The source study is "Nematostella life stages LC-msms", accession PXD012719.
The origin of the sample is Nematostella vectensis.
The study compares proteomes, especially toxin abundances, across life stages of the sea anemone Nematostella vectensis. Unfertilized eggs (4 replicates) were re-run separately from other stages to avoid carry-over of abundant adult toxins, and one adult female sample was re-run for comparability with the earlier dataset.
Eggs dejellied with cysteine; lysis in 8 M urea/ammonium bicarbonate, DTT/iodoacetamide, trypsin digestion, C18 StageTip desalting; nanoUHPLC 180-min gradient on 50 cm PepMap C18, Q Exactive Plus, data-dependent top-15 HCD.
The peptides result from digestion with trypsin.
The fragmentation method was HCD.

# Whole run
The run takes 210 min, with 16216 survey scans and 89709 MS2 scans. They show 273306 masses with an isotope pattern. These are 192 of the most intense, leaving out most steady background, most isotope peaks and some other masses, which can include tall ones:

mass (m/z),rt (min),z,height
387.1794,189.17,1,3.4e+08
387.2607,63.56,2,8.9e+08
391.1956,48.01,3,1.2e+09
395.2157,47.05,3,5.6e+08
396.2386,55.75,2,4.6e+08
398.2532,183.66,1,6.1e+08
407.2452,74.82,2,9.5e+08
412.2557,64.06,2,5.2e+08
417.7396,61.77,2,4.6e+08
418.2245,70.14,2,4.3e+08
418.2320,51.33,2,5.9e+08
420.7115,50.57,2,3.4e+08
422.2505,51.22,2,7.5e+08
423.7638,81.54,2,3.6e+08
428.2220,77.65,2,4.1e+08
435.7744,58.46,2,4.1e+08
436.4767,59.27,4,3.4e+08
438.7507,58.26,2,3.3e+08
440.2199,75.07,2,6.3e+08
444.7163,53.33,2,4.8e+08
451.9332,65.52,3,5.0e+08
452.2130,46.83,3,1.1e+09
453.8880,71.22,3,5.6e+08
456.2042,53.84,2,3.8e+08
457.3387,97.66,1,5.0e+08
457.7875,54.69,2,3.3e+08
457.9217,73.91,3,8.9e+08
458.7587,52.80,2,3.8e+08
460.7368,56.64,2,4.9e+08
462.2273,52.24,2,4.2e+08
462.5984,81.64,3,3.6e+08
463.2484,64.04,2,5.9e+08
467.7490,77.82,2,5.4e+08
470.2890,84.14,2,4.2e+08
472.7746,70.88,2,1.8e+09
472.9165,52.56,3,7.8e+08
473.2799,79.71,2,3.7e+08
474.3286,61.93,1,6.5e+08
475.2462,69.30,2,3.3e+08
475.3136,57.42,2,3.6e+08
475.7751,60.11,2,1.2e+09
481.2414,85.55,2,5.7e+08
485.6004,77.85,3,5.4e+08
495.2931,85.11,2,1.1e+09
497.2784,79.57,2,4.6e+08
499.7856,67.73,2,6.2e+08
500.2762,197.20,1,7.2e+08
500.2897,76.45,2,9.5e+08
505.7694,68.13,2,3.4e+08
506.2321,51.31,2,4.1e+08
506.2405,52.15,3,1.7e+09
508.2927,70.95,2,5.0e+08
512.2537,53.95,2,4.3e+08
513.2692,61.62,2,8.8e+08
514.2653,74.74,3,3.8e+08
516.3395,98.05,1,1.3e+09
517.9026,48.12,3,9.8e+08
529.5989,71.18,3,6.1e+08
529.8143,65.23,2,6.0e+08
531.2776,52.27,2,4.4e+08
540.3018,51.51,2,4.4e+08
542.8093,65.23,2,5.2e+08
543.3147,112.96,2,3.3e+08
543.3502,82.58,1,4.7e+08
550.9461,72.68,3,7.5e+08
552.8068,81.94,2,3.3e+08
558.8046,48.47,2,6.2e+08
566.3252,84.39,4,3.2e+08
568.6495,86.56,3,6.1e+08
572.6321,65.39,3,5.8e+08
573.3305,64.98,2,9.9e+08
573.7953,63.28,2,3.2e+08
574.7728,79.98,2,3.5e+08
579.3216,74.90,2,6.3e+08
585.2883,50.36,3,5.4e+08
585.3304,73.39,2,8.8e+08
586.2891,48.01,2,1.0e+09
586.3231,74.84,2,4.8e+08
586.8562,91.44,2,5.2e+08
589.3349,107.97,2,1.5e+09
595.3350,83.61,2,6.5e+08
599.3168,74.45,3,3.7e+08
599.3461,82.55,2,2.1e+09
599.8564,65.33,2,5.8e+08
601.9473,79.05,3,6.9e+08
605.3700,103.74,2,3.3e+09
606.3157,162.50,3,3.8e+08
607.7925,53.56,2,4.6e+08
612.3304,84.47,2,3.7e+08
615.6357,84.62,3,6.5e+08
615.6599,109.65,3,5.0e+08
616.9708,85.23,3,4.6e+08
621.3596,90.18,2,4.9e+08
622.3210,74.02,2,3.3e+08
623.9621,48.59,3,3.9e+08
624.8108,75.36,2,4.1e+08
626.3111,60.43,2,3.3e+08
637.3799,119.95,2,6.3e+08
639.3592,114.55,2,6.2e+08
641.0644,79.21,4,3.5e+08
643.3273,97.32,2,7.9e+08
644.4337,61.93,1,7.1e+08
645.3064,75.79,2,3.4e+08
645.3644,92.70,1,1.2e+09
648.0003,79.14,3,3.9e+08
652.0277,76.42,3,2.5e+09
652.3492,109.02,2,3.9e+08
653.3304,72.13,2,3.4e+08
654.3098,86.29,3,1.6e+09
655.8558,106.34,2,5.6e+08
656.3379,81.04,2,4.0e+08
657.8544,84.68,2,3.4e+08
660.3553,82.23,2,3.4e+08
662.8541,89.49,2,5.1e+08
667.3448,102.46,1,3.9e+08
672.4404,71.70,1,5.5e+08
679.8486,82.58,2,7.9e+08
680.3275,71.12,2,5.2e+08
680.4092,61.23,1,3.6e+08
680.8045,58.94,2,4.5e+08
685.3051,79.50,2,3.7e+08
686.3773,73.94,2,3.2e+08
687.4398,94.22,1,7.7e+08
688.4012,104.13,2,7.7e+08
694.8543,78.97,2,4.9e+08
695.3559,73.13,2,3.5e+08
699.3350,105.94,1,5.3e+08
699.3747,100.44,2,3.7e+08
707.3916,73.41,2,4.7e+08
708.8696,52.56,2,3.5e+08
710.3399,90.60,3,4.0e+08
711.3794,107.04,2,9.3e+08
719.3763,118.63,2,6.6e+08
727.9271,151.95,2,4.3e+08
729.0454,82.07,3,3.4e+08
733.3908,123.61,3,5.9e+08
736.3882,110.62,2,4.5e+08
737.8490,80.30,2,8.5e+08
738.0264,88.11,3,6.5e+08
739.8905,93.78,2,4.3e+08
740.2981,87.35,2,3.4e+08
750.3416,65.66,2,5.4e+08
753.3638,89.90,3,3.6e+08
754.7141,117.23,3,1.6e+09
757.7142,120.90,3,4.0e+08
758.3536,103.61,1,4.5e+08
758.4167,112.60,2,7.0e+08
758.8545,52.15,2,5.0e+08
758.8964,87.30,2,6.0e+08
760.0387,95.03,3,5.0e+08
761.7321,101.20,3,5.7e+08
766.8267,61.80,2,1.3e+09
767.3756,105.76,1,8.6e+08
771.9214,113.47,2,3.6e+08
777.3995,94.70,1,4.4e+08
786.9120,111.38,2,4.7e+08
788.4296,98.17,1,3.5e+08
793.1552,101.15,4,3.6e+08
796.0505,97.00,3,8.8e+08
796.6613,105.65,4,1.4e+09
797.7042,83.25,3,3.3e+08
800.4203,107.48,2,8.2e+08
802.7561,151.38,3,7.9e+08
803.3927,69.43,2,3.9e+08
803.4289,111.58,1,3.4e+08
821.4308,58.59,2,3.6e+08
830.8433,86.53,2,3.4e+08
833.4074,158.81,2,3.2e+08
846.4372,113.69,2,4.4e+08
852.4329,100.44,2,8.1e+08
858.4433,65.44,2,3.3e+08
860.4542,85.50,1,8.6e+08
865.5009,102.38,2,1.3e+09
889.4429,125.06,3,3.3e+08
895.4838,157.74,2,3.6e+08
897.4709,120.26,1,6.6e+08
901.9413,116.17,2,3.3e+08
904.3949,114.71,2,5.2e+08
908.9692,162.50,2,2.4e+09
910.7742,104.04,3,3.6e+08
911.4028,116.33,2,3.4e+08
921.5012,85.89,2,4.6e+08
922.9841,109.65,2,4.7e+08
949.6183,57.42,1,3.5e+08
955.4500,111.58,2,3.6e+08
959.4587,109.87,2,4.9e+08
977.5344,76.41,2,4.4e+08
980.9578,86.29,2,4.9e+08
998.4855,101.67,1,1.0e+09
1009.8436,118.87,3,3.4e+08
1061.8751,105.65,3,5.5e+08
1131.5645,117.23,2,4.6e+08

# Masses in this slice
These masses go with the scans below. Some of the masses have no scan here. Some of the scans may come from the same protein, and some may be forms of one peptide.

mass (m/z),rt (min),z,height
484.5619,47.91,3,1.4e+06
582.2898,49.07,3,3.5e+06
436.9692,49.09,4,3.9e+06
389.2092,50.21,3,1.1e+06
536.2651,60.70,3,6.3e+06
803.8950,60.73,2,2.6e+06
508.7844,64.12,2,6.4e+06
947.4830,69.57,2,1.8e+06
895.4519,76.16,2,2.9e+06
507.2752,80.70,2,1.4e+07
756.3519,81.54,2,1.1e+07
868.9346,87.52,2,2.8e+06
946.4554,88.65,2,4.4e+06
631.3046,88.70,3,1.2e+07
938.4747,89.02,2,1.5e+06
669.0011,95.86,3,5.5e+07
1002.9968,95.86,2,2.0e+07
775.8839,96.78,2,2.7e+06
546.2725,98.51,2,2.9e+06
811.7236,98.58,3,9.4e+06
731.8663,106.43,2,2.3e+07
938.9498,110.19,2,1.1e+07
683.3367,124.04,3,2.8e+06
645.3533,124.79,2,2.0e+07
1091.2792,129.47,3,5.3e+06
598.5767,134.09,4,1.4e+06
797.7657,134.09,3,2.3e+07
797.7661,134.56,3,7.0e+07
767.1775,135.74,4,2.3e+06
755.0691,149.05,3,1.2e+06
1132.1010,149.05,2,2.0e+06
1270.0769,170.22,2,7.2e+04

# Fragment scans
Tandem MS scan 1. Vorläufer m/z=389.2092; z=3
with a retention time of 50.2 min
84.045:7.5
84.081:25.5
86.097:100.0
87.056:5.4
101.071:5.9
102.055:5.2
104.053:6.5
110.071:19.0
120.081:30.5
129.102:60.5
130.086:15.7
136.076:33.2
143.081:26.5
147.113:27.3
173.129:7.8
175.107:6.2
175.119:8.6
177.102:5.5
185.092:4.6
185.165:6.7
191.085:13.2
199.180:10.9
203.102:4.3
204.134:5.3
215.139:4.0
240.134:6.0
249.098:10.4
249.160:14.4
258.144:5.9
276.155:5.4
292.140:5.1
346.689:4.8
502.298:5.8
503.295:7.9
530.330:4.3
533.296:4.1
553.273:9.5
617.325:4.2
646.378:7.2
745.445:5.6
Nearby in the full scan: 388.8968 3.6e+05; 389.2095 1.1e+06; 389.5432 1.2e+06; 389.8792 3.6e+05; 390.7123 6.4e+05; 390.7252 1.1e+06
Fragment ions: E-H2O immonium (84.045); K-NH3 immonium (84.081); L/I immonium (86.097); E immonium (102.055); M immonium (104.053); y1-H2O+ (129.102); y1-NH3+ (130.086); y1+ (147.113); a2+ (191.085); y2-H2O+ (258.144); y2+ (276.155); y4+ (533.296); y5+ (646.378); y6+ (745.445)
Shortlist:
#1 SMTTVLEKEK, near certain, 99%
Protein: Calcium-transporting ATPase (NEMVEDRAFT_v1g166010, A7S3H9)

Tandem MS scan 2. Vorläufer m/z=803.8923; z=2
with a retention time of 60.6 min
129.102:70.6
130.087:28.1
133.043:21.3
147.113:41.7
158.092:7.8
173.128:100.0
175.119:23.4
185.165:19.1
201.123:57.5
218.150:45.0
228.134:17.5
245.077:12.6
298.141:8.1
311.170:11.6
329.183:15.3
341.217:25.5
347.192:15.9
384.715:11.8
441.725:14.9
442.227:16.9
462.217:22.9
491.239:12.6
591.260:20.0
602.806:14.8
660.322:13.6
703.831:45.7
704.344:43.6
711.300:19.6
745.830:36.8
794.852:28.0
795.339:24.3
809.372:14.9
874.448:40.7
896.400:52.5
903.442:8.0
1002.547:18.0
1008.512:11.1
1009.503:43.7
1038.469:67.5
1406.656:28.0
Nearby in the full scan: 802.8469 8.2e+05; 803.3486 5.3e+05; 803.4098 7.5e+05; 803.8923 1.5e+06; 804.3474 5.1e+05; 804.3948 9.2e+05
Fragment ions: y1-H2O+ (129.102); y1-NH3+ (130.087); y1+ (147.113); a2+ (173.128); b2+ (201.123); y2+ (218.150); int ED (245.077); y3-H2O+ (329.183); y3+ (347.192); y4+ (462.217); y5+ (591.260); y11++ (602.806); y12++ (660.322); y13++ (703.831); y6+ (704.344); y8+ (874.448); b9+ (903.442); y9+ (1002.547); y13+ (1406.656)
Shortlist:
#1 SLSDSDKGLLEDEAK, near certain, 99%
Protein: Calcium-transporting ATPase (NEMVEDRAFT_v1g166010, A7S3H9)

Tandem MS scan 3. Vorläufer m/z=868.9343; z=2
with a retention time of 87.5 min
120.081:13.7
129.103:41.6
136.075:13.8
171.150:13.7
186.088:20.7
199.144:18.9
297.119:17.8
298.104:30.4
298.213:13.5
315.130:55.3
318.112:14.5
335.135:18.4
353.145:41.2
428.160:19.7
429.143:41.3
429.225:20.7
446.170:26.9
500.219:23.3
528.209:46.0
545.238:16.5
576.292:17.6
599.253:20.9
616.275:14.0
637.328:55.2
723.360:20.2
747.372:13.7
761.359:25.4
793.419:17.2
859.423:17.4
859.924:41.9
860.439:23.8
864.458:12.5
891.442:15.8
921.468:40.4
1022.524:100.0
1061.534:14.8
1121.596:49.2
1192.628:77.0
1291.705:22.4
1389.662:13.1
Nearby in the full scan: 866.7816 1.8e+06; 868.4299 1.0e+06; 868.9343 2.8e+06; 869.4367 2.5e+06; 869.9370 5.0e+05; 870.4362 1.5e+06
Fragment ions: b2+ (186.088); b3-H2O+ (297.119); b3-NH3+ (298.104); b3+ (315.130); int GEM (318.112); b4-H2O+ (428.160); b4-NH3+ (429.143); b4+ (446.170); b5-NH3+ (528.209); b5+ (545.238); b6-NH3+ (599.253); b6+ (616.275); y6+ (637.328); y8+ (793.419); parent-H2O++ (859.924); y9+ (864.458); y10+ (921.468); y11+ (1022.524); y12+ (1121.596); y13+ (1192.628); y14+ (1291.705)
Shortlist:
#1 QGEMVAVTGAGVHDGPVL, near certain, 99%
Protein: Calcium-transporting ATPase (NEMVEDRAFT_v1g166010, A7S3H9)

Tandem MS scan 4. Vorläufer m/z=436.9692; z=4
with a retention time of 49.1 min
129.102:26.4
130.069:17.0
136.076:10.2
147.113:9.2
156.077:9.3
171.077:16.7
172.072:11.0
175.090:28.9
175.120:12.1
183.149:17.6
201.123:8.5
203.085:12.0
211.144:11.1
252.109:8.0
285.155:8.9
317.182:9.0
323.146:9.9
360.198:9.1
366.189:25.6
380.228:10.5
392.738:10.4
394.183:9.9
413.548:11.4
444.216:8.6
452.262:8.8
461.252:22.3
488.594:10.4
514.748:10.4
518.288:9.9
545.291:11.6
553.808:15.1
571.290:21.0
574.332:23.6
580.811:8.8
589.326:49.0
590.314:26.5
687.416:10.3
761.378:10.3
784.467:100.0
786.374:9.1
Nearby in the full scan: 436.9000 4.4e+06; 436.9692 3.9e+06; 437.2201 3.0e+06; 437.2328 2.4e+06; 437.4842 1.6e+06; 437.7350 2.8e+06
Fragment ions: y1-H2O+ (129.102); y1+ (147.113); y2-NH3+ (201.123); y8++ (444.216); b9-H2O++ (514.748); y5+ (571.290); y7+ (786.374)
Shortlist:
#1 QKLEEVMTSQSEHAK, very likely, 90%
Protein: Calcium-transporting ATPase (NEMVEDRAFT_v1g166010, A7S3H9)

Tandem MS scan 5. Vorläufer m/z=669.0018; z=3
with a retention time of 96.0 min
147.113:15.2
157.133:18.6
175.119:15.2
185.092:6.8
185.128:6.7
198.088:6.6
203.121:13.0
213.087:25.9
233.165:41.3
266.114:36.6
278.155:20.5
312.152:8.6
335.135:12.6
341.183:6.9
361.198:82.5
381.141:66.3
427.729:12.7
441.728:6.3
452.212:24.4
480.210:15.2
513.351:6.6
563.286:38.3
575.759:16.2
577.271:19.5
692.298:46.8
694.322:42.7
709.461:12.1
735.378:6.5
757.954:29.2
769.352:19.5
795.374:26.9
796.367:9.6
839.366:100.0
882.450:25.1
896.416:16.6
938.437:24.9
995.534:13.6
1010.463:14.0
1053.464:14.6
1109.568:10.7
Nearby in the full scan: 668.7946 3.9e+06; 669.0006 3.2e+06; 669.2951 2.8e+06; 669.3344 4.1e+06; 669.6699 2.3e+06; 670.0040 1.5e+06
Fragment ions: y1+ (147.113); a2+ (233.165); y2+ (278.155); b5-NH3++ (312.152); b7++ (441.728); y5+ (563.286); y6+ (694.322); b6+ (769.352); y7+ (795.374); b7+ (882.450); y8+ (896.416); b8+ (995.534); y9+ (1010.463); b9+ (1109.568)
Shortlist:
#1 LFNQHELLNTTMGEVMK, near certain, 99%
Protein: Enoyl reductase (ER) domain-containing protein (NEMVEDRAFT_v1g86996, A7RMP3)

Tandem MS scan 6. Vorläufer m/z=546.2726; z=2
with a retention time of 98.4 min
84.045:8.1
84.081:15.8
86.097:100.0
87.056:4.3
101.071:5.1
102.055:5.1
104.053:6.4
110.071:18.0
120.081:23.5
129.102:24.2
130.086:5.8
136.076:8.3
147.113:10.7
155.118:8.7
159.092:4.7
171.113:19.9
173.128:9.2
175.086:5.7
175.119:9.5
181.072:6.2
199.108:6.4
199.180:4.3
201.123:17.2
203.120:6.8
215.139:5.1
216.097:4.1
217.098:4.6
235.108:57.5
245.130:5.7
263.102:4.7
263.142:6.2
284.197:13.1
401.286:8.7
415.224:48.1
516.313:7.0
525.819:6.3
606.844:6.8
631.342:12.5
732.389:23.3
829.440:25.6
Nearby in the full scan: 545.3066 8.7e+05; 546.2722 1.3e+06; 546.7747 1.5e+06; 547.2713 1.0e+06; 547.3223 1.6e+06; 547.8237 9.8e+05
Fragment ions: L/I immonium (86.097); F immonium (120.081); int PT-CO (171.113); y1+ (175.119); int PT (199.108); a2+ (235.108); int FP (245.130); b2+ (263.102); y3+ (401.286); y7++ (415.224); y4+ (516.313); y5+ (631.342); y6+ (732.389); y7+ (829.440)
Shortlist:
#1 DFPTDDLLR, near certain, 99%
Protein: Calcium-transporting ATPase (NEMVEDRAFT_v1g166010, A7S3H9)

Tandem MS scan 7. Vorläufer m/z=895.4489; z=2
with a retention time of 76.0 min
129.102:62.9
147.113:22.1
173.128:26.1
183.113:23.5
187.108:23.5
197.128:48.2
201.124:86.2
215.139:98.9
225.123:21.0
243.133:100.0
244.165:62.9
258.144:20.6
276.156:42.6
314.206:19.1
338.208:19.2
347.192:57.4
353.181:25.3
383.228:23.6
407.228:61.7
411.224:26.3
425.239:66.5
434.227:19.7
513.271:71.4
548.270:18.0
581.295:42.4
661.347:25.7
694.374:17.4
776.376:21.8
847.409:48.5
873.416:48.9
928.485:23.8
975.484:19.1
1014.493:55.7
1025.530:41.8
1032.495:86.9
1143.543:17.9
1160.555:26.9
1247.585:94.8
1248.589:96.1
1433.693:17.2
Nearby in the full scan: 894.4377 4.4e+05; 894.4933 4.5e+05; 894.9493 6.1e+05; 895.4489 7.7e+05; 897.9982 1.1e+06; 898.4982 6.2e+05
Fragment ions: y1-H2O+ (129.102); y1+ (147.113); int LS-CO (173.128); int LS-H2O (183.113); int SV (187.108); int LS (201.124); a2+ (215.139); b2-H2O+ (225.123); b2+ (243.133); y2-H2O+ (258.144); y2+ (276.156); int ILS (314.206); b3-H2O+ (338.208); y3+ (347.192); b4-H2O+ (425.239); y4+ (434.227); y5+ (548.270); y6+ (661.347); y7+ (776.376); y8+ (847.409); y9+ (975.484); y10-H2O+ (1014.493); y10+ (1032.495); y11-NH3+ (1143.543); y11+ (1160.555); y12+ (1247.585); y12+ isotope (1248.589); y14+ (1433.693)
Shortlist:
#1 EILSVSQGQADLNSAEK picked at isotope +1, near certain, 99%
Protein: Uncharacterized protein (NEMVEDRAFT_v1g243754, A7S9H4)

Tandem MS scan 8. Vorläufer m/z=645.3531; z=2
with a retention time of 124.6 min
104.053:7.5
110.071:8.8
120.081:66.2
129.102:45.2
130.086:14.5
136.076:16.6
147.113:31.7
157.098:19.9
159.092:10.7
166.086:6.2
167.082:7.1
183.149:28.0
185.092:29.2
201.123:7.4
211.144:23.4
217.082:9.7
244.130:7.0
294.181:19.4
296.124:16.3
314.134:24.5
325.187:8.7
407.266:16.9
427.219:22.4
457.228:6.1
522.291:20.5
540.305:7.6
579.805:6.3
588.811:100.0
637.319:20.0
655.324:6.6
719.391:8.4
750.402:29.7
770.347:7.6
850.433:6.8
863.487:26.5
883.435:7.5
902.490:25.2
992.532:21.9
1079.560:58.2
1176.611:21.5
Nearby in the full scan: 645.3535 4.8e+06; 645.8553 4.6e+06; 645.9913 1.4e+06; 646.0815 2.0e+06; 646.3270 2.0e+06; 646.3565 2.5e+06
Fragment ions: F immonium (120.081); y1-H2O+ (129.102); y1-NH3+ (130.086); y1+ (147.113); int PS-CO (157.098); int PS-H2O (167.082); a2+ (183.149); int PS (185.092); b2+ (211.144); int SE (217.082); y2+ (294.181); int PSE-H2O (296.124); int PSE (314.134); y3+ (407.266); b4+ (427.219); int LLDD (457.228); y4+ (522.291); b5+ (540.305); y10-H2O++ (579.805); y10++ (588.811); y5+ (637.319); y6+ (750.402); y7+ (863.487); b8+ (883.435); y8+ (992.532); y9+ (1079.560); y10+ (1176.611)
Shortlist:
#1 IPSELLDDLFK, near certain, 99%
Protein: Calcium-transporting ATPase (NEMVEDRAFT_v1g166010, A7S3H9)

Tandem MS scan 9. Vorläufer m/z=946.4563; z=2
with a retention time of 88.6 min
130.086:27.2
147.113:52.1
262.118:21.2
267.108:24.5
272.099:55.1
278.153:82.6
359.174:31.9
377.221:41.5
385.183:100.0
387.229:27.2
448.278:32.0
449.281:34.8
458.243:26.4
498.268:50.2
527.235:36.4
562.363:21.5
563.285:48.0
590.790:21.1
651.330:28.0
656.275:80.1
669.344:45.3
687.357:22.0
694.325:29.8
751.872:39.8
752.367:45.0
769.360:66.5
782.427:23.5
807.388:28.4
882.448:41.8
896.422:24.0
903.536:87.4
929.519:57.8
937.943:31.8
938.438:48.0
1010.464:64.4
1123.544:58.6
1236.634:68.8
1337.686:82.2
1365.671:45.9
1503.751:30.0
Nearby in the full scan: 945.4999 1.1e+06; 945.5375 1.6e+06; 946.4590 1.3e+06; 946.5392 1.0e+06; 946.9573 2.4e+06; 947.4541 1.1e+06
Relative to scan 5, the neutral mass is about 113.09 Da lighter. Recurring here: scan 5's y1+, y2+, y5+, y6+, y8+ and y9+. Moved by the same mass: scan 5's b6+ to 656.275 (b5+ here), b7+ to 769.360 (b6+ here), b8+ to 882.448 (b7+ here).
Fragment ions: y1-NH3+ (130.086); y1+ (147.113); b2+ (262.118); int HE (267.108); y2+ (278.153); y3+ (377.221); b4+ (527.235); y5+ (563.285); b10-H2O++ (590.790); b5+ (656.275); y6+ (694.325); y13++ (751.872); y13++ isotope (752.367); b6+ (769.360); y14-NH3++ (807.388); b7+ (882.448); y8+ (896.422); parent-NH3++ (937.943); parent-NH3++ isotope (938.438); y9+ (1010.464); y10+ (1123.544); y11+ (1236.634); y12+ (1365.671)
Shortlist:
#1 FNQHELLNTTMGEVMK, near certain, 99%
Protein: Enoyl reductase (ER) domain-containing protein (NEMVEDRAFT_v1g86996, A7RMP3)

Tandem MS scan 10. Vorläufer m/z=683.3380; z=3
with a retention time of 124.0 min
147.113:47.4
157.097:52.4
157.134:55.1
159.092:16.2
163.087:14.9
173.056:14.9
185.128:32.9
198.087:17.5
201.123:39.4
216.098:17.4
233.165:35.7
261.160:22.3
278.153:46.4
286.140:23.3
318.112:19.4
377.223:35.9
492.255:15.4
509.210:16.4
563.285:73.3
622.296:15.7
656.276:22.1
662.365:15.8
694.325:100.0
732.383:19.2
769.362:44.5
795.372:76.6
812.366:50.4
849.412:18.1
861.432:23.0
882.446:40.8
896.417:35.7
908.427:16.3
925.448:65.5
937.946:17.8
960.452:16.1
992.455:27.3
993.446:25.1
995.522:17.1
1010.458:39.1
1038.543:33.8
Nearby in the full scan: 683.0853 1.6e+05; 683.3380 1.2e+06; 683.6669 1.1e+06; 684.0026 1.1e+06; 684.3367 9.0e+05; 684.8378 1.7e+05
Compared with scan 5, this peptide measures about 43.01 Da heavier. The peaks in common include scan 5's y1+, y2+, y5+, y6+, y7+, y8+ and y9+. Shifted by that mass: scan 5's b6+ to 812.366, b7+ to 925.448, b8+ to 1038.543.
Fragment ions: y1+ (147.113); b1+ (157.097); int NT-H2O (198.087); int NT (216.098); y2+ (278.153); int GEV (286.140); int MGE (318.112); y3+ (377.223); int NQHE (509.210); y5+ (563.285); y6+ (694.325); y7+ (795.372); b6+ (812.366); y8+ (896.417); b7-NH3+ (908.427); b7+ (925.448); y16-NH3++ (937.946); y9-H2O+ (992.455); y9-NH3+ (993.446); y9+ (1010.458); b8+ (1038.543)
Shortlist:
#1 (carb)-LFNQHELLNTTMGEVMK, toss-up, 60%
Protein: Enoyl reductase (ER) domain-containing protein (NEMVEDRAFT_v1g86996, A7RMP3), if the peptide is right

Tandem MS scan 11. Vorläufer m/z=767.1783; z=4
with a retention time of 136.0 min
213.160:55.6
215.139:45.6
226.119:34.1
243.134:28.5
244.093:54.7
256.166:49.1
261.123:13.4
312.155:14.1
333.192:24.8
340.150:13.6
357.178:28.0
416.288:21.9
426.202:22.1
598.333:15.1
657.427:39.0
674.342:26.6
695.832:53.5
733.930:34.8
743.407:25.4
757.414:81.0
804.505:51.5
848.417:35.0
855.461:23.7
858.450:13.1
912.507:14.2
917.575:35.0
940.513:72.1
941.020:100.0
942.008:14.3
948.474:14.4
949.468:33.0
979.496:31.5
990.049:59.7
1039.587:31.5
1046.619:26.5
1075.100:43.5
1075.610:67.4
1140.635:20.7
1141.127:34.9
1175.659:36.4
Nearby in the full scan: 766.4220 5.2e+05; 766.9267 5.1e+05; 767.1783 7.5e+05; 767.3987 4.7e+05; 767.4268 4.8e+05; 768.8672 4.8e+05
Fragment ions: b2+ (213.160); int VVG (256.166); y2+ (333.192); y6+ (743.407); y14++ (855.461); y16++ (940.513); y16++ isotope (941.020); y17++ (990.049); y18++ (1039.587); y19++ (1075.100); y19++ isotope (1075.610); y20++ (1140.635); y20++ isotope (1141.127)
Shortlist:
#1 VLEDLTLMAVVGIEDPIREKVPEAIWK picked at isotope +2, very likely, 90%
Protein: Calcium-transporting ATPase (NEMVEDRAFT_v1g166010, A7S3H9)

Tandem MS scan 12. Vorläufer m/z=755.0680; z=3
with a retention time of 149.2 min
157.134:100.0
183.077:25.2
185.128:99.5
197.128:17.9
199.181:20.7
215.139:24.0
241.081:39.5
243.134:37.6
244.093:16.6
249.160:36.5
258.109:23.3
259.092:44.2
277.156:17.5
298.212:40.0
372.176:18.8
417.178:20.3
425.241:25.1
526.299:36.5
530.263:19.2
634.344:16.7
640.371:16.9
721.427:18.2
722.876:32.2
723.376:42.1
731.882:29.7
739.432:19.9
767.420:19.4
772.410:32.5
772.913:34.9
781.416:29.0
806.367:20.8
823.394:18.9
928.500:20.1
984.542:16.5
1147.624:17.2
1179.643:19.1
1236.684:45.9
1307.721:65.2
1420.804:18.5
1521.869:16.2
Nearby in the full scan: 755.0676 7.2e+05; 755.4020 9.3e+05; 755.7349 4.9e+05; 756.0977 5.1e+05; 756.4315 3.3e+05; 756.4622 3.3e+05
Fragment ions: a2+ (249.160); y3-H2O+ (258.109); b2+ (277.156); int LAL (298.212); int LEE (372.176); int PVID (425.241); b13-H2O++ (722.876); b13-NH3++ (723.376); b13++ (731.882); b14-H2O++ (772.410); b14-NH3++ (772.913); b14++ (781.416); b7-NH3+ (806.367); b7+ (823.394); y18-NH3++ (928.500); b10+ (1147.624); y15-H2O+ (1521.869)
Shortlist:
#1 LYNEGFVKPVIDSVLALEEAG, very likely, 85%
Protein: Enoyl reductase (ER) domain-containing protein (NEMVEDRAFT_v1g86996, A7RMP3)

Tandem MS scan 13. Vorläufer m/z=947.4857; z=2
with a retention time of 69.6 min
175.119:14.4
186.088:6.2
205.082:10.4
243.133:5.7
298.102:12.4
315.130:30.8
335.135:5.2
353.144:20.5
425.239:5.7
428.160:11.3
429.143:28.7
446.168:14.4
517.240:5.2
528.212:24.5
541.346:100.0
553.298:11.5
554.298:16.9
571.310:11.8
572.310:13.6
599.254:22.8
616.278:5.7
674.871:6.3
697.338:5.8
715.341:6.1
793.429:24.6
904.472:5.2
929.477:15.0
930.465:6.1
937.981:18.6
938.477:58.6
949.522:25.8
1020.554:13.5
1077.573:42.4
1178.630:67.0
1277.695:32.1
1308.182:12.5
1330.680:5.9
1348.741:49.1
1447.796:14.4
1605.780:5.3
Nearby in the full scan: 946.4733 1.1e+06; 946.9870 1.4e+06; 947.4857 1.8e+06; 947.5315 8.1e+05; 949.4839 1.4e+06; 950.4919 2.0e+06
Fragment ions: y1+ (175.119); b2+ (186.088); b3-NH3+ (298.102); b3+ (315.130); b4-H2O+ (428.160); b4-NH3+ (429.143); b4+ (446.168); b5-NH3+ (528.212); y5+ (541.346); b6-NH3+ (599.254); b6+ (616.278); y14++ (674.871); b7-H2O+ (697.338); b7+ (715.341); y7+ (793.429); parent-H2O++ (937.981); parent-NH3++ (938.477); y9+ (949.522); y10+ (1020.554); y11+ (1077.573); y12+ (1178.630); y13+ (1277.695); y14+ (1348.741); y15+ (1447.796); b17+ (1605.780)
Shortlist:
#1 QGEMVAVTGAGVHDGPVLR picked at isotope +1, near certain, 99%
Protein: Calcium-transporting ATPase (NEMVEDRAFT_v1g166010, A7S3H9)

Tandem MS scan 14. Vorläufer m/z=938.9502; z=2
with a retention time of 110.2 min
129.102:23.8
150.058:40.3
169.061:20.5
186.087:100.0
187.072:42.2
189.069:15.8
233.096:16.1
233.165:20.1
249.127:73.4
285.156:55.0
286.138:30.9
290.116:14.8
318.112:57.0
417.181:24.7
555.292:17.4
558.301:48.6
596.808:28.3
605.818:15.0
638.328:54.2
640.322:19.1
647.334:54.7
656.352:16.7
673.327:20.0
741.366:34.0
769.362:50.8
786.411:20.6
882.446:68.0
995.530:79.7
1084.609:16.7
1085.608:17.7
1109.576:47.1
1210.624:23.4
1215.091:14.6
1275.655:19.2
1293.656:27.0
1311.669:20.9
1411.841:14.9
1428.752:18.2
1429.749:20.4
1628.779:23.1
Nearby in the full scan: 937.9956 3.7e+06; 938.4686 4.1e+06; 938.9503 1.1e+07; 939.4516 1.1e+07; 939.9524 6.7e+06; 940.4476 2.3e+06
Compared with scan 5, this peptide measures about 128.10 Da lighter. Recurring here: scan 5's b6+, b7+, b8+ and b9+. Shifted by that mass: scan 5's y2+ to 150.058 (y1+ here).
Fragment ions: y1+ (150.058); int GE-H2O (169.061); int GE (187.072); int MG (189.069); int TM (233.096); a2+ (233.165); y2+ (249.127); int GEV (286.138); int TMG (290.116); int MGE (318.112); y4-H2O+ (417.181); b9++ (555.292); b10-H2O++ (596.808); b10++ (605.818); b5+ (640.322); b11-H2O++ (647.334); b13-H2O++ (741.366); b6+ (769.362); b7+ (882.446); b8+ (995.530); b9+ (1109.576); b10+ (1210.624); b11-H2O+ (1293.656); b11+ (1311.669); b14+ (1628.779)
Shortlist:
#1 LFNQHELLNTTMGEVM, near certain, 99%
Protein: Enoyl reductase (ER) domain-containing protein (NEMVEDRAFT_v1g86996, A7RMP3)

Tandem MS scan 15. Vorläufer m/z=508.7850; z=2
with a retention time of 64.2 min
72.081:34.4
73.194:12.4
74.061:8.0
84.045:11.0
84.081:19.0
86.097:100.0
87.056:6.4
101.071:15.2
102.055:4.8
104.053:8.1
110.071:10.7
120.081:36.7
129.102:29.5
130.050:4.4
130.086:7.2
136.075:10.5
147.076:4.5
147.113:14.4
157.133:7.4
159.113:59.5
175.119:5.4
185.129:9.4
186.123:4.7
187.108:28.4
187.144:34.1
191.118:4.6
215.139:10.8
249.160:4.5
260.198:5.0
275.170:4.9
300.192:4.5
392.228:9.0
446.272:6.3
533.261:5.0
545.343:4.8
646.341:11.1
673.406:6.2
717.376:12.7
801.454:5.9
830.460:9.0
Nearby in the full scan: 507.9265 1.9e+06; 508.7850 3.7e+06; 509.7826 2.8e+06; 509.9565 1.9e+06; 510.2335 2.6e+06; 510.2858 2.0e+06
Fragment ions: V immonium (72.081); E-H2O immonium (84.045); K-NH3 immonium (84.081); L/I immonium (86.097); E immonium (102.055); y1-H2O+ (129.102); y1-NH3+ (130.086); y1+ (147.113); int LA-CO (157.133); a2+ (159.113); int LA (185.129); y2-H2O+ (186.123); b2+ (187.108); y3+ (275.170); b3+ (300.192); y5+ (533.261); y6+ (646.341); y7+ (717.376); y8+ (830.460)
Shortlist:
#1 SVLALEEAGK, near certain, 99%
Protein: Enoyl reductase (ER) domain-containing protein (NEMVEDRAFT_v1g86996, A7RMP3)

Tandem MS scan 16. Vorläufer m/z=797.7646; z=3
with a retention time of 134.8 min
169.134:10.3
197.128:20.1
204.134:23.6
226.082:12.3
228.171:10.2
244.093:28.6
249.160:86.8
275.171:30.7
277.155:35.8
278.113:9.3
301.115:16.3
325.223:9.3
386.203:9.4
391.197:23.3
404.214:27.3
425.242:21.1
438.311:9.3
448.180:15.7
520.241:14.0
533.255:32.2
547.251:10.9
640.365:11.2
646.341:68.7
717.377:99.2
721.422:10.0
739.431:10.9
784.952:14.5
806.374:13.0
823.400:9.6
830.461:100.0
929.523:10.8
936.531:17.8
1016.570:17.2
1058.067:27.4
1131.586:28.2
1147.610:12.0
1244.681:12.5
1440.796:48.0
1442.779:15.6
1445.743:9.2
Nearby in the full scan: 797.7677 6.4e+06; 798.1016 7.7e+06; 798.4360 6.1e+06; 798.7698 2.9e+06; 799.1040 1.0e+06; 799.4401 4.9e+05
Compared with scan 12, this peptide measures about 128.09 Da heavier. The peaks in common include that scan's b2+, b7+ and b10+.
Fragment ions: int PV-CO (169.134); int PV (197.128); y2+ (204.134); int NE-H2O (226.082); int VK (228.171); int NE (244.093); a2+ (249.160); y3+ (275.171); b2+ (277.155); int YN (278.113); int NEG (301.115); int VKP (325.223); y4-H2O+ (386.203); b3+ (391.197); y4+ (404.214); int PVID (425.242); int KPVI (438.311); int NEGF (448.180); b4+ (520.241); y5+ (533.255); y6+ (646.341); y7+ (717.377); y15++ (784.952); b7-NH3+ (806.374); b7+ (823.400); y8+ (830.461); y9+ (929.523); y18++ (936.531); y10+ (1016.570); y20++ (1058.067); y11+ (1131.586); b10+ (1147.610); y12+ (1244.681); y14+ (1440.796); b13-NH3+ (1445.743)
Shortlist:
#1 LYNEGFVKPVIDSVLALEEAGK, near certain, 99%
Protein: Enoyl reductase (ER) domain-containing protein (NEMVEDRAFT_v1g86996, A7RMP3)

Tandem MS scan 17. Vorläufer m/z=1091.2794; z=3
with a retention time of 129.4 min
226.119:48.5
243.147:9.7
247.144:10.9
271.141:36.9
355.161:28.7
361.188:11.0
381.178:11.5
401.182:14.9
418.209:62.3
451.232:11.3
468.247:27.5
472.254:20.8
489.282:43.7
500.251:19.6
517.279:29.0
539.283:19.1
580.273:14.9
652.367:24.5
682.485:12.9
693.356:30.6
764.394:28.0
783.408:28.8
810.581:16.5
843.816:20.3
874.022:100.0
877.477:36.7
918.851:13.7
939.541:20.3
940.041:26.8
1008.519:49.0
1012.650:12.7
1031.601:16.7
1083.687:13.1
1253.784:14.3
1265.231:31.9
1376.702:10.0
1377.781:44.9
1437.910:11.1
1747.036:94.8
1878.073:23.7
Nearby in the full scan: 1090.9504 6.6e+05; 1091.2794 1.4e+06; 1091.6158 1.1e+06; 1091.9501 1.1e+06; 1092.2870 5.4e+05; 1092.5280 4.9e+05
Fragment ions: int PQ (226.119); b2+ (247.144); int VNG (271.141); int PQE (355.161); b3+ (361.188); int PPDA (381.178); b4-NH3+ (401.182); b4+ (418.209); int PQPQ (451.232); int PQEI (468.247); a5+ (489.282); b5-NH3+ (500.251); b5+ (517.279); int PQEIA (539.283); int PQPQE (580.273); int PQEIAI (652.367); y6+ (682.485); int PQPQEI (693.356); y7+ (810.581); y17++ (874.022); y18++ (939.541); y18++ isotope (940.041); y9+ (1012.650); y20++ (1031.601); y10+ (1083.687); y12+ (1253.784); y24++ (1265.231); b13-NH3+ (1376.702); y26++ (1377.781); y14+ (1437.910); y17+ (1747.036); y18+ (1878.073)
Shortlist:
#1 FVNGVPQPQEIAIMPPDALGIASDKPLVILK picked at isotope +1, very likely, 90%
Protein: Uncharacterized protein (NEMVEDRAFT_v1g243754, A7S9H4)

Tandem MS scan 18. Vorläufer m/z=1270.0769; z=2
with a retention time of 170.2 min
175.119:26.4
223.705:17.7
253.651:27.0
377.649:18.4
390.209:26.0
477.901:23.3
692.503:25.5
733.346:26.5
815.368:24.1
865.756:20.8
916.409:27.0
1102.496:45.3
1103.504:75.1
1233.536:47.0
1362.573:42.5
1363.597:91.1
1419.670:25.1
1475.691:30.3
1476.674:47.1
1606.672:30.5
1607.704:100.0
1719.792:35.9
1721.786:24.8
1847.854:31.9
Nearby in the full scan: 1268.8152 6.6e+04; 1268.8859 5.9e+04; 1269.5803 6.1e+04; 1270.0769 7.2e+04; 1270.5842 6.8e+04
Fragment ions: y1+ (175.119); y5+ (815.368); y8+ (1102.496); y8+ isotope (1103.504); y9+ (1233.536); y10+ (1362.573); y11+ (1475.691); y12+ (1606.672); y13+ (1719.792); y14+ (1847.854)
Shortlist:
#1 TDC(cam)SLLQLMLEMGETYQYWR picked at isotope +2, very likely, 90%
Protein: Calcium-transporting ATPase (NEMVEDRAFT_v1g166010, A7S3H9)

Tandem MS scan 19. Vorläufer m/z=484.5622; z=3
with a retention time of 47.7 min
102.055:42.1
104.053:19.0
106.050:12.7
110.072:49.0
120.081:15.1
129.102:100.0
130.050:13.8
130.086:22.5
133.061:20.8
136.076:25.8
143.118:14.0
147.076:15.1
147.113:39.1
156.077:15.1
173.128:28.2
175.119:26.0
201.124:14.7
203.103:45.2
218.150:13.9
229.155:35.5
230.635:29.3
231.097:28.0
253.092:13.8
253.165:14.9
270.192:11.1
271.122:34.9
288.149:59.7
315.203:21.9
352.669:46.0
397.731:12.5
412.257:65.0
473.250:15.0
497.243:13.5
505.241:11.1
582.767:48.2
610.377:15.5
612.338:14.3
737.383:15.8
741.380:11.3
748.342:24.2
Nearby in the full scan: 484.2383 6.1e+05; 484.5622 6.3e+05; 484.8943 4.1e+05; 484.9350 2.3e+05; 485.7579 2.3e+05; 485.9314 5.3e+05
Fragment ions: E immonium (102.055); M immonium (104.053); F immonium (120.081); y1+ (175.119); y3++ (230.635); b2-NH3+ (271.122); b2+ (288.149); y5++ (352.669); y9++ (582.767); b6+ (748.342)
Shortlist:
#1 MRPFTDEDRER, very likely, 90%
Protein: Calcium-transporting ATPase (NEMVEDRAFT_v1g166010, A7S3H9)

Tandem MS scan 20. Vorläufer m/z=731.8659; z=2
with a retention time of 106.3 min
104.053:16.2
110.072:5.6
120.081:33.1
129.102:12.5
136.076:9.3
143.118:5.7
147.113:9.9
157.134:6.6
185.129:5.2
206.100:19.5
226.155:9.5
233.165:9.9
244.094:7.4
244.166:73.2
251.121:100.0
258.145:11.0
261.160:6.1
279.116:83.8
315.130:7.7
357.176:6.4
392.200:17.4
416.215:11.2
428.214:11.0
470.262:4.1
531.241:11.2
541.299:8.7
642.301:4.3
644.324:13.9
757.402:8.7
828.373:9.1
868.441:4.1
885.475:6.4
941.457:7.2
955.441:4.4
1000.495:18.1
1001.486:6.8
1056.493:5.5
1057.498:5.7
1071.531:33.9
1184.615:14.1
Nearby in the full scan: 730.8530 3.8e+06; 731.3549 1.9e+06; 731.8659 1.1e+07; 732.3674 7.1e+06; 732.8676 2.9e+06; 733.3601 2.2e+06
Fragment ions: M immonium (104.053); F immonium (120.081); y1-H2O+ (129.102); y1+ (147.113); int IA-CO (157.134); int IA (185.129); y2-H2O+ (226.155); int FI-CO (233.165); int DQ (244.094); y2+ (244.166); a2+ (251.121); int FI (261.160); b2+ (279.116); int ADQ (315.130); int DQL (357.176); b3+ (392.200); y4+ (416.215); int IADQ (428.214); int DQLL (470.262); y5+ (531.241); y6+ (644.324); y7+ (757.402); y8-NH3+ (868.441); y8+ (885.475); y9+ (1000.495); y10+ (1071.531); y11+ (1184.615)
Shortlist:
#1 MFIADQLLDGDPK, near certain, 99%
Protein: Calcium-transporting ATPase (NEMVEDRAFT_v1g166010, A7S3H9)

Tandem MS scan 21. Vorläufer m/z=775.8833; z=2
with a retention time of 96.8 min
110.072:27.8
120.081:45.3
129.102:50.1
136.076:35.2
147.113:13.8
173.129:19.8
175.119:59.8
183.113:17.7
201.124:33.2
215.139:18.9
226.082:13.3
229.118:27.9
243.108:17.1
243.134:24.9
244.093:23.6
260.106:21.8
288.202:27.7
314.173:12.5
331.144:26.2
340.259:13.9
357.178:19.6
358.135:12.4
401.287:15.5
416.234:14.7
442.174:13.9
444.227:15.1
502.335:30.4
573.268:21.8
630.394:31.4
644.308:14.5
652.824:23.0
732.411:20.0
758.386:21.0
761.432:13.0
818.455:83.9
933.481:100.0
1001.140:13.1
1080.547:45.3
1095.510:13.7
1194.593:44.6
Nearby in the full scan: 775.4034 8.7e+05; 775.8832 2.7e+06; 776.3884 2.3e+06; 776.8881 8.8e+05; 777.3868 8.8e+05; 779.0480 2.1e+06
Fragment ions: F immonium (120.081); y1+ (175.119); a2+ (201.124); int TL (215.139); b2+ (229.118); int QN (243.108); int DQ (244.093); int MQ (260.106); y2+ (288.202); b3+ (357.178); int DQN (358.135); y3+ (401.287); y4+ (502.335); y5+ (630.394); y11-H2O++ (652.824); y6+ (761.432); y7+ (818.455); y8+ (933.481); y9+ (1080.547); y10+ (1194.593)
Shortlist:
#1 IDQNFDGMQTLIR, near certain, 99%
Protein: Calcium-transporting ATPase (NEMVEDRAFT_v1g166010, A7S3H9)

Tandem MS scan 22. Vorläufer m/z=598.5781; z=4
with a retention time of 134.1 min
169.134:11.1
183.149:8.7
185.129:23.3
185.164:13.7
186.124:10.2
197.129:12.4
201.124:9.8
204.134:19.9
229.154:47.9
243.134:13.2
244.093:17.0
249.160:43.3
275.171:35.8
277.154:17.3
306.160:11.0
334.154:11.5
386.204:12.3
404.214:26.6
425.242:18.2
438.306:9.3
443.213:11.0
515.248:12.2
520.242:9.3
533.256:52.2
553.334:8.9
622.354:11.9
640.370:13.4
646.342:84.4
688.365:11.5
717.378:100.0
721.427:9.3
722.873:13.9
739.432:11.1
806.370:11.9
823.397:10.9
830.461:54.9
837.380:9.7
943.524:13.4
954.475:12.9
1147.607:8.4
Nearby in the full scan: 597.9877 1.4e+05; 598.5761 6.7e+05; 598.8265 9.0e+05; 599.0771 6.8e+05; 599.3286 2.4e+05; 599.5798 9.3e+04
Same neutral mass as scan 16, at another charge. Shared peaks include scan 16's b10+, y2+, y3+, y4+, y5+, y6+, y7+ and y8+.
Fragment ions: int PV-CO (169.134); int LA (185.129); y2-H2O+ (186.124); int PV (197.129); y2+ (204.134); int LE (243.134); int NE (244.093); a2+ (249.160); y3+ (275.171); b2+ (277.154); y4-H2O+ (386.204); y4+ (404.214); int PVID (425.242); int KPVI (438.306); int ALEE (443.213); y5-H2O+ (515.248); b4+ (520.242); y5+ (533.256); y6+ (646.342); b12++ (688.365); y7+ (717.378); b13-H2O++ (722.873); b7-NH3+ (806.370); b7+ (823.397); y8+ (830.461); b10+ (1147.607)
Shortlist:
#1 LYNEGFVKPVIDSVLALEEAGK, near certain, 99%
Protein: Enoyl reductase (ER) domain-containing protein (NEMVEDRAFT_v1g86996, A7RMP3)

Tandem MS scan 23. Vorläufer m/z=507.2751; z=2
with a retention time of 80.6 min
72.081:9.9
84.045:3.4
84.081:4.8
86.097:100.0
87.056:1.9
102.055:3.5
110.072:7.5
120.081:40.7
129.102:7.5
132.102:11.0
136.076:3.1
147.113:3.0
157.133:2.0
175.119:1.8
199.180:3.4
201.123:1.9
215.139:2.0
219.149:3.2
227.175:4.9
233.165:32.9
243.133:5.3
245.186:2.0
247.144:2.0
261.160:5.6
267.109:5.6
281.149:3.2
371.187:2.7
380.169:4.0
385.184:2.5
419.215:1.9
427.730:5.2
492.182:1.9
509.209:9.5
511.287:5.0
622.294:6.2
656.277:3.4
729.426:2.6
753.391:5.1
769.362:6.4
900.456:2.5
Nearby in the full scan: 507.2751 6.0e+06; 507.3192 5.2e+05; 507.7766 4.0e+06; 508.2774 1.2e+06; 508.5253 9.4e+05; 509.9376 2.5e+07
Fragment ions: E-H2O immonium (84.045); L/I immonium (86.097); N immonium (87.056); E immonium (102.055); H immonium (110.072); F immonium (120.081); y1+ (132.102); int EL-CO (215.139); y2-H2O+ (227.175); a2+ (233.165); int EL (243.133); y2+ (245.186); y4-H2O++ (247.144); b2+ (261.160); int HE (267.109); int NQH (380.169); b6++ (385.184); int NQHE (509.209); y4+ (511.287); y6+ (753.391); b6+ (769.362); y7+ (900.456)
Shortlist:
#1 LFNQHELL, very likely, 95%
Protein: Enoyl reductase (ER) domain-containing protein (NEMVEDRAFT_v1g86996, A7RMP3)

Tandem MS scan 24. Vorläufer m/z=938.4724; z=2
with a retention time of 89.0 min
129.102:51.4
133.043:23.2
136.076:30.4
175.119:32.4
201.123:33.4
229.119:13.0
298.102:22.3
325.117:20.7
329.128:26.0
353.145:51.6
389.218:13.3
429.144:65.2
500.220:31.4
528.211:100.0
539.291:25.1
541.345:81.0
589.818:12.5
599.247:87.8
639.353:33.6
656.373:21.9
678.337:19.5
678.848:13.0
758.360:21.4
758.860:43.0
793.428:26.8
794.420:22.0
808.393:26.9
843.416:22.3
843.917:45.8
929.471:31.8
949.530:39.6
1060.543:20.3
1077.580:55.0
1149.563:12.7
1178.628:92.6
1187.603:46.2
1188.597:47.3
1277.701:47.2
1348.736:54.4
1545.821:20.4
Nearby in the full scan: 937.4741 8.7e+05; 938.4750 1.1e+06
Fragment ions: y1+ (175.119); int VT (201.123); b3+ (298.102); b4+ (429.144); a5+ (500.220); b5+ (528.211); y11++ (539.291); y5+ (541.345); y12++ (589.818); b6+ (599.247); y13++ (639.353); y6+ (656.373); y7+ (793.428); parent-H2O++ (929.471); y9+ (949.530); y11-NH3+ (1060.543); y11+ (1077.580); y12+ (1178.628); y13+ (1277.701); y14+ (1348.736)
Shortlist:
#1 (pyro)-QGEMVAVTGAGVHDGPVLR, near certain, 99%
Protein: Calcium-transporting ATPase (NEMVEDRAFT_v1g166010, A7S3H9)

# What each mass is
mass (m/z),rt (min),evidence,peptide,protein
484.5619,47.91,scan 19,MRPFTDEDRER,Calcium-transporting ATPase (A7S3H9)
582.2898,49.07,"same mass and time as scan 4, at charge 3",QKLEEVMTSQSEHAK,Calcium-transporting ATPase (A7S3H9)
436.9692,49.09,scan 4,QKLEEVMTSQSEHAK,Calcium-transporting ATPase (A7S3H9)
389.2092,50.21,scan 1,SMTTVLEKEK,Calcium-transporting ATPase (A7S3H9)
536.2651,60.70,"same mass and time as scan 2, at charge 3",SLSDSDKGLLEDEAK,Calcium-transporting ATPase (A7S3H9)
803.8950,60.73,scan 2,SLSDSDKGLLEDEAK,Calcium-transporting ATPase (A7S3H9)
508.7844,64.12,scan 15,SVLALEEAGK,Enoyl reductase (ER) domain-containing protein (A7RMP3)
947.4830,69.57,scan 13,QGEMVAVTGAGVHDGPVLR picked at isotope +1,Calcium-transporting ATPase (A7S3H9)
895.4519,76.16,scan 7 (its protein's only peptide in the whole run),EILSVSQGQADLNSAEK picked at isotope +1,Uncharacterized protein (A7S9H4) (rests on one peptide)
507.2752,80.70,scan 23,LFNQHELL,Enoyl reductase (ER) domain-containing protein (A7RMP3)
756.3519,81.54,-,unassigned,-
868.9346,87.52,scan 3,QGEMVAVTGAGVHDGPVL,Calcium-transporting ATPase (A7S3H9)
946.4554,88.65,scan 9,FNQHELLNTTMGEVMK,Enoyl reductase (ER) domain-containing protein (A7RMP3)
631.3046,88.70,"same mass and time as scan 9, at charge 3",FNQHELLNTTMGEVMK,Enoyl reductase (ER) domain-containing protein (A7RMP3)
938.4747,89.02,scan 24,(pyro)-QGEMVAVTGAGVHDGPVLR,Calcium-transporting ATPase (A7S3H9)
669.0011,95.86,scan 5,LFNQHELLNTTMGEVMK,Enoyl reductase (ER) domain-containing protein (A7RMP3)
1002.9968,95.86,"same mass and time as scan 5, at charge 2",LFNQHELLNTTMGEVMK,Enoyl reductase (ER) domain-containing protein (A7RMP3)
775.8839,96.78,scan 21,IDQNFDGMQTLIR,Calcium-transporting ATPase (A7S3H9)
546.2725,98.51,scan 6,DFPTDDLLR,Calcium-transporting ATPase (A7S3H9)
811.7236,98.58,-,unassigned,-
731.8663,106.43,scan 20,MFIADQLLDGDPK,Calcium-transporting ATPase (A7S3H9)
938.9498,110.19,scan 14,LFNQHELLNTTMGEVM,Enoyl reductase (ER) domain-containing protein (A7RMP3)
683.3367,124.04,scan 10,(carb)-LFNQHELLNTTMGEVMK (uncertain),"Enoyl reductase (ER) domain-containing protein (A7RMP3), if the peptide is right"
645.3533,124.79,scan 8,IPSELLDDLFK,Calcium-transporting ATPase (A7S3H9)
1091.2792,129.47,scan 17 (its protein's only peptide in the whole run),FVNGVPQPQEIAIMPPDALGIASDKPLVILK picked at isotope +1,Uncharacterized protein (A7S9H4) (rests on one peptide)
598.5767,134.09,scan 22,LYNEGFVKPVIDSVLALEEAGK,Enoyl reductase (ER) domain-containing protein (A7RMP3)
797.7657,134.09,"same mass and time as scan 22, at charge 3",LYNEGFVKPVIDSVLALEEAGK,Enoyl reductase (ER) domain-containing protein (A7RMP3)
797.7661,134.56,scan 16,LYNEGFVKPVIDSVLALEEAGK,Enoyl reductase (ER) domain-containing protein (A7RMP3)
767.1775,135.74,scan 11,VLEDLTLMAVVGIEDPIREKVPEAIWK picked at isotope +2,Calcium-transporting ATPase (A7S3H9)
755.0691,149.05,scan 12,LYNEGFVKPVIDSVLALEEAG,Enoyl reductase (ER) domain-containing protein (A7RMP3)
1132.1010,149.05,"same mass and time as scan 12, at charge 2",LYNEGFVKPVIDSVLALEEAG,Enoyl reductase (ER) domain-containing protein (A7RMP3)
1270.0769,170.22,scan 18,TDC(cam)SLLQLMLEMGETYQYWR picked at isotope +2,Calcium-transporting ATPase (A7S3H9)

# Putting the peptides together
- Scans 1, 2, 3, 4, 6, 8, 11, 13, 18, 19, 20, 21 and 24: 12 peptides of Calcium-transporting ATPase (NEMVEDRAFT_v1g166010, A7S3H9). These scans cover residues 18-32, 35-47, 426-438, 444-454, 482-501, 521-530, 558-568, 591-632, 724-742 and 841-849 of its 1075 residues.
- Scans 5, 9, 12, 14, 15, 16, 22 and 23: 7 peptides of Enoyl reductase (ER) domain-containing protein (NEMVEDRAFT_v1g86996, A7RMP3). These scans cover residues 327-365 of its 388 residues. Scan 10 may belong here too.
- Scans 7 and 17: 2 peptides of Uncharacterized protein (NEMVEDRAFT_v1g243754, A7S9H4). These scans cover residues 397-427 and 464-480 of its 1621 residues.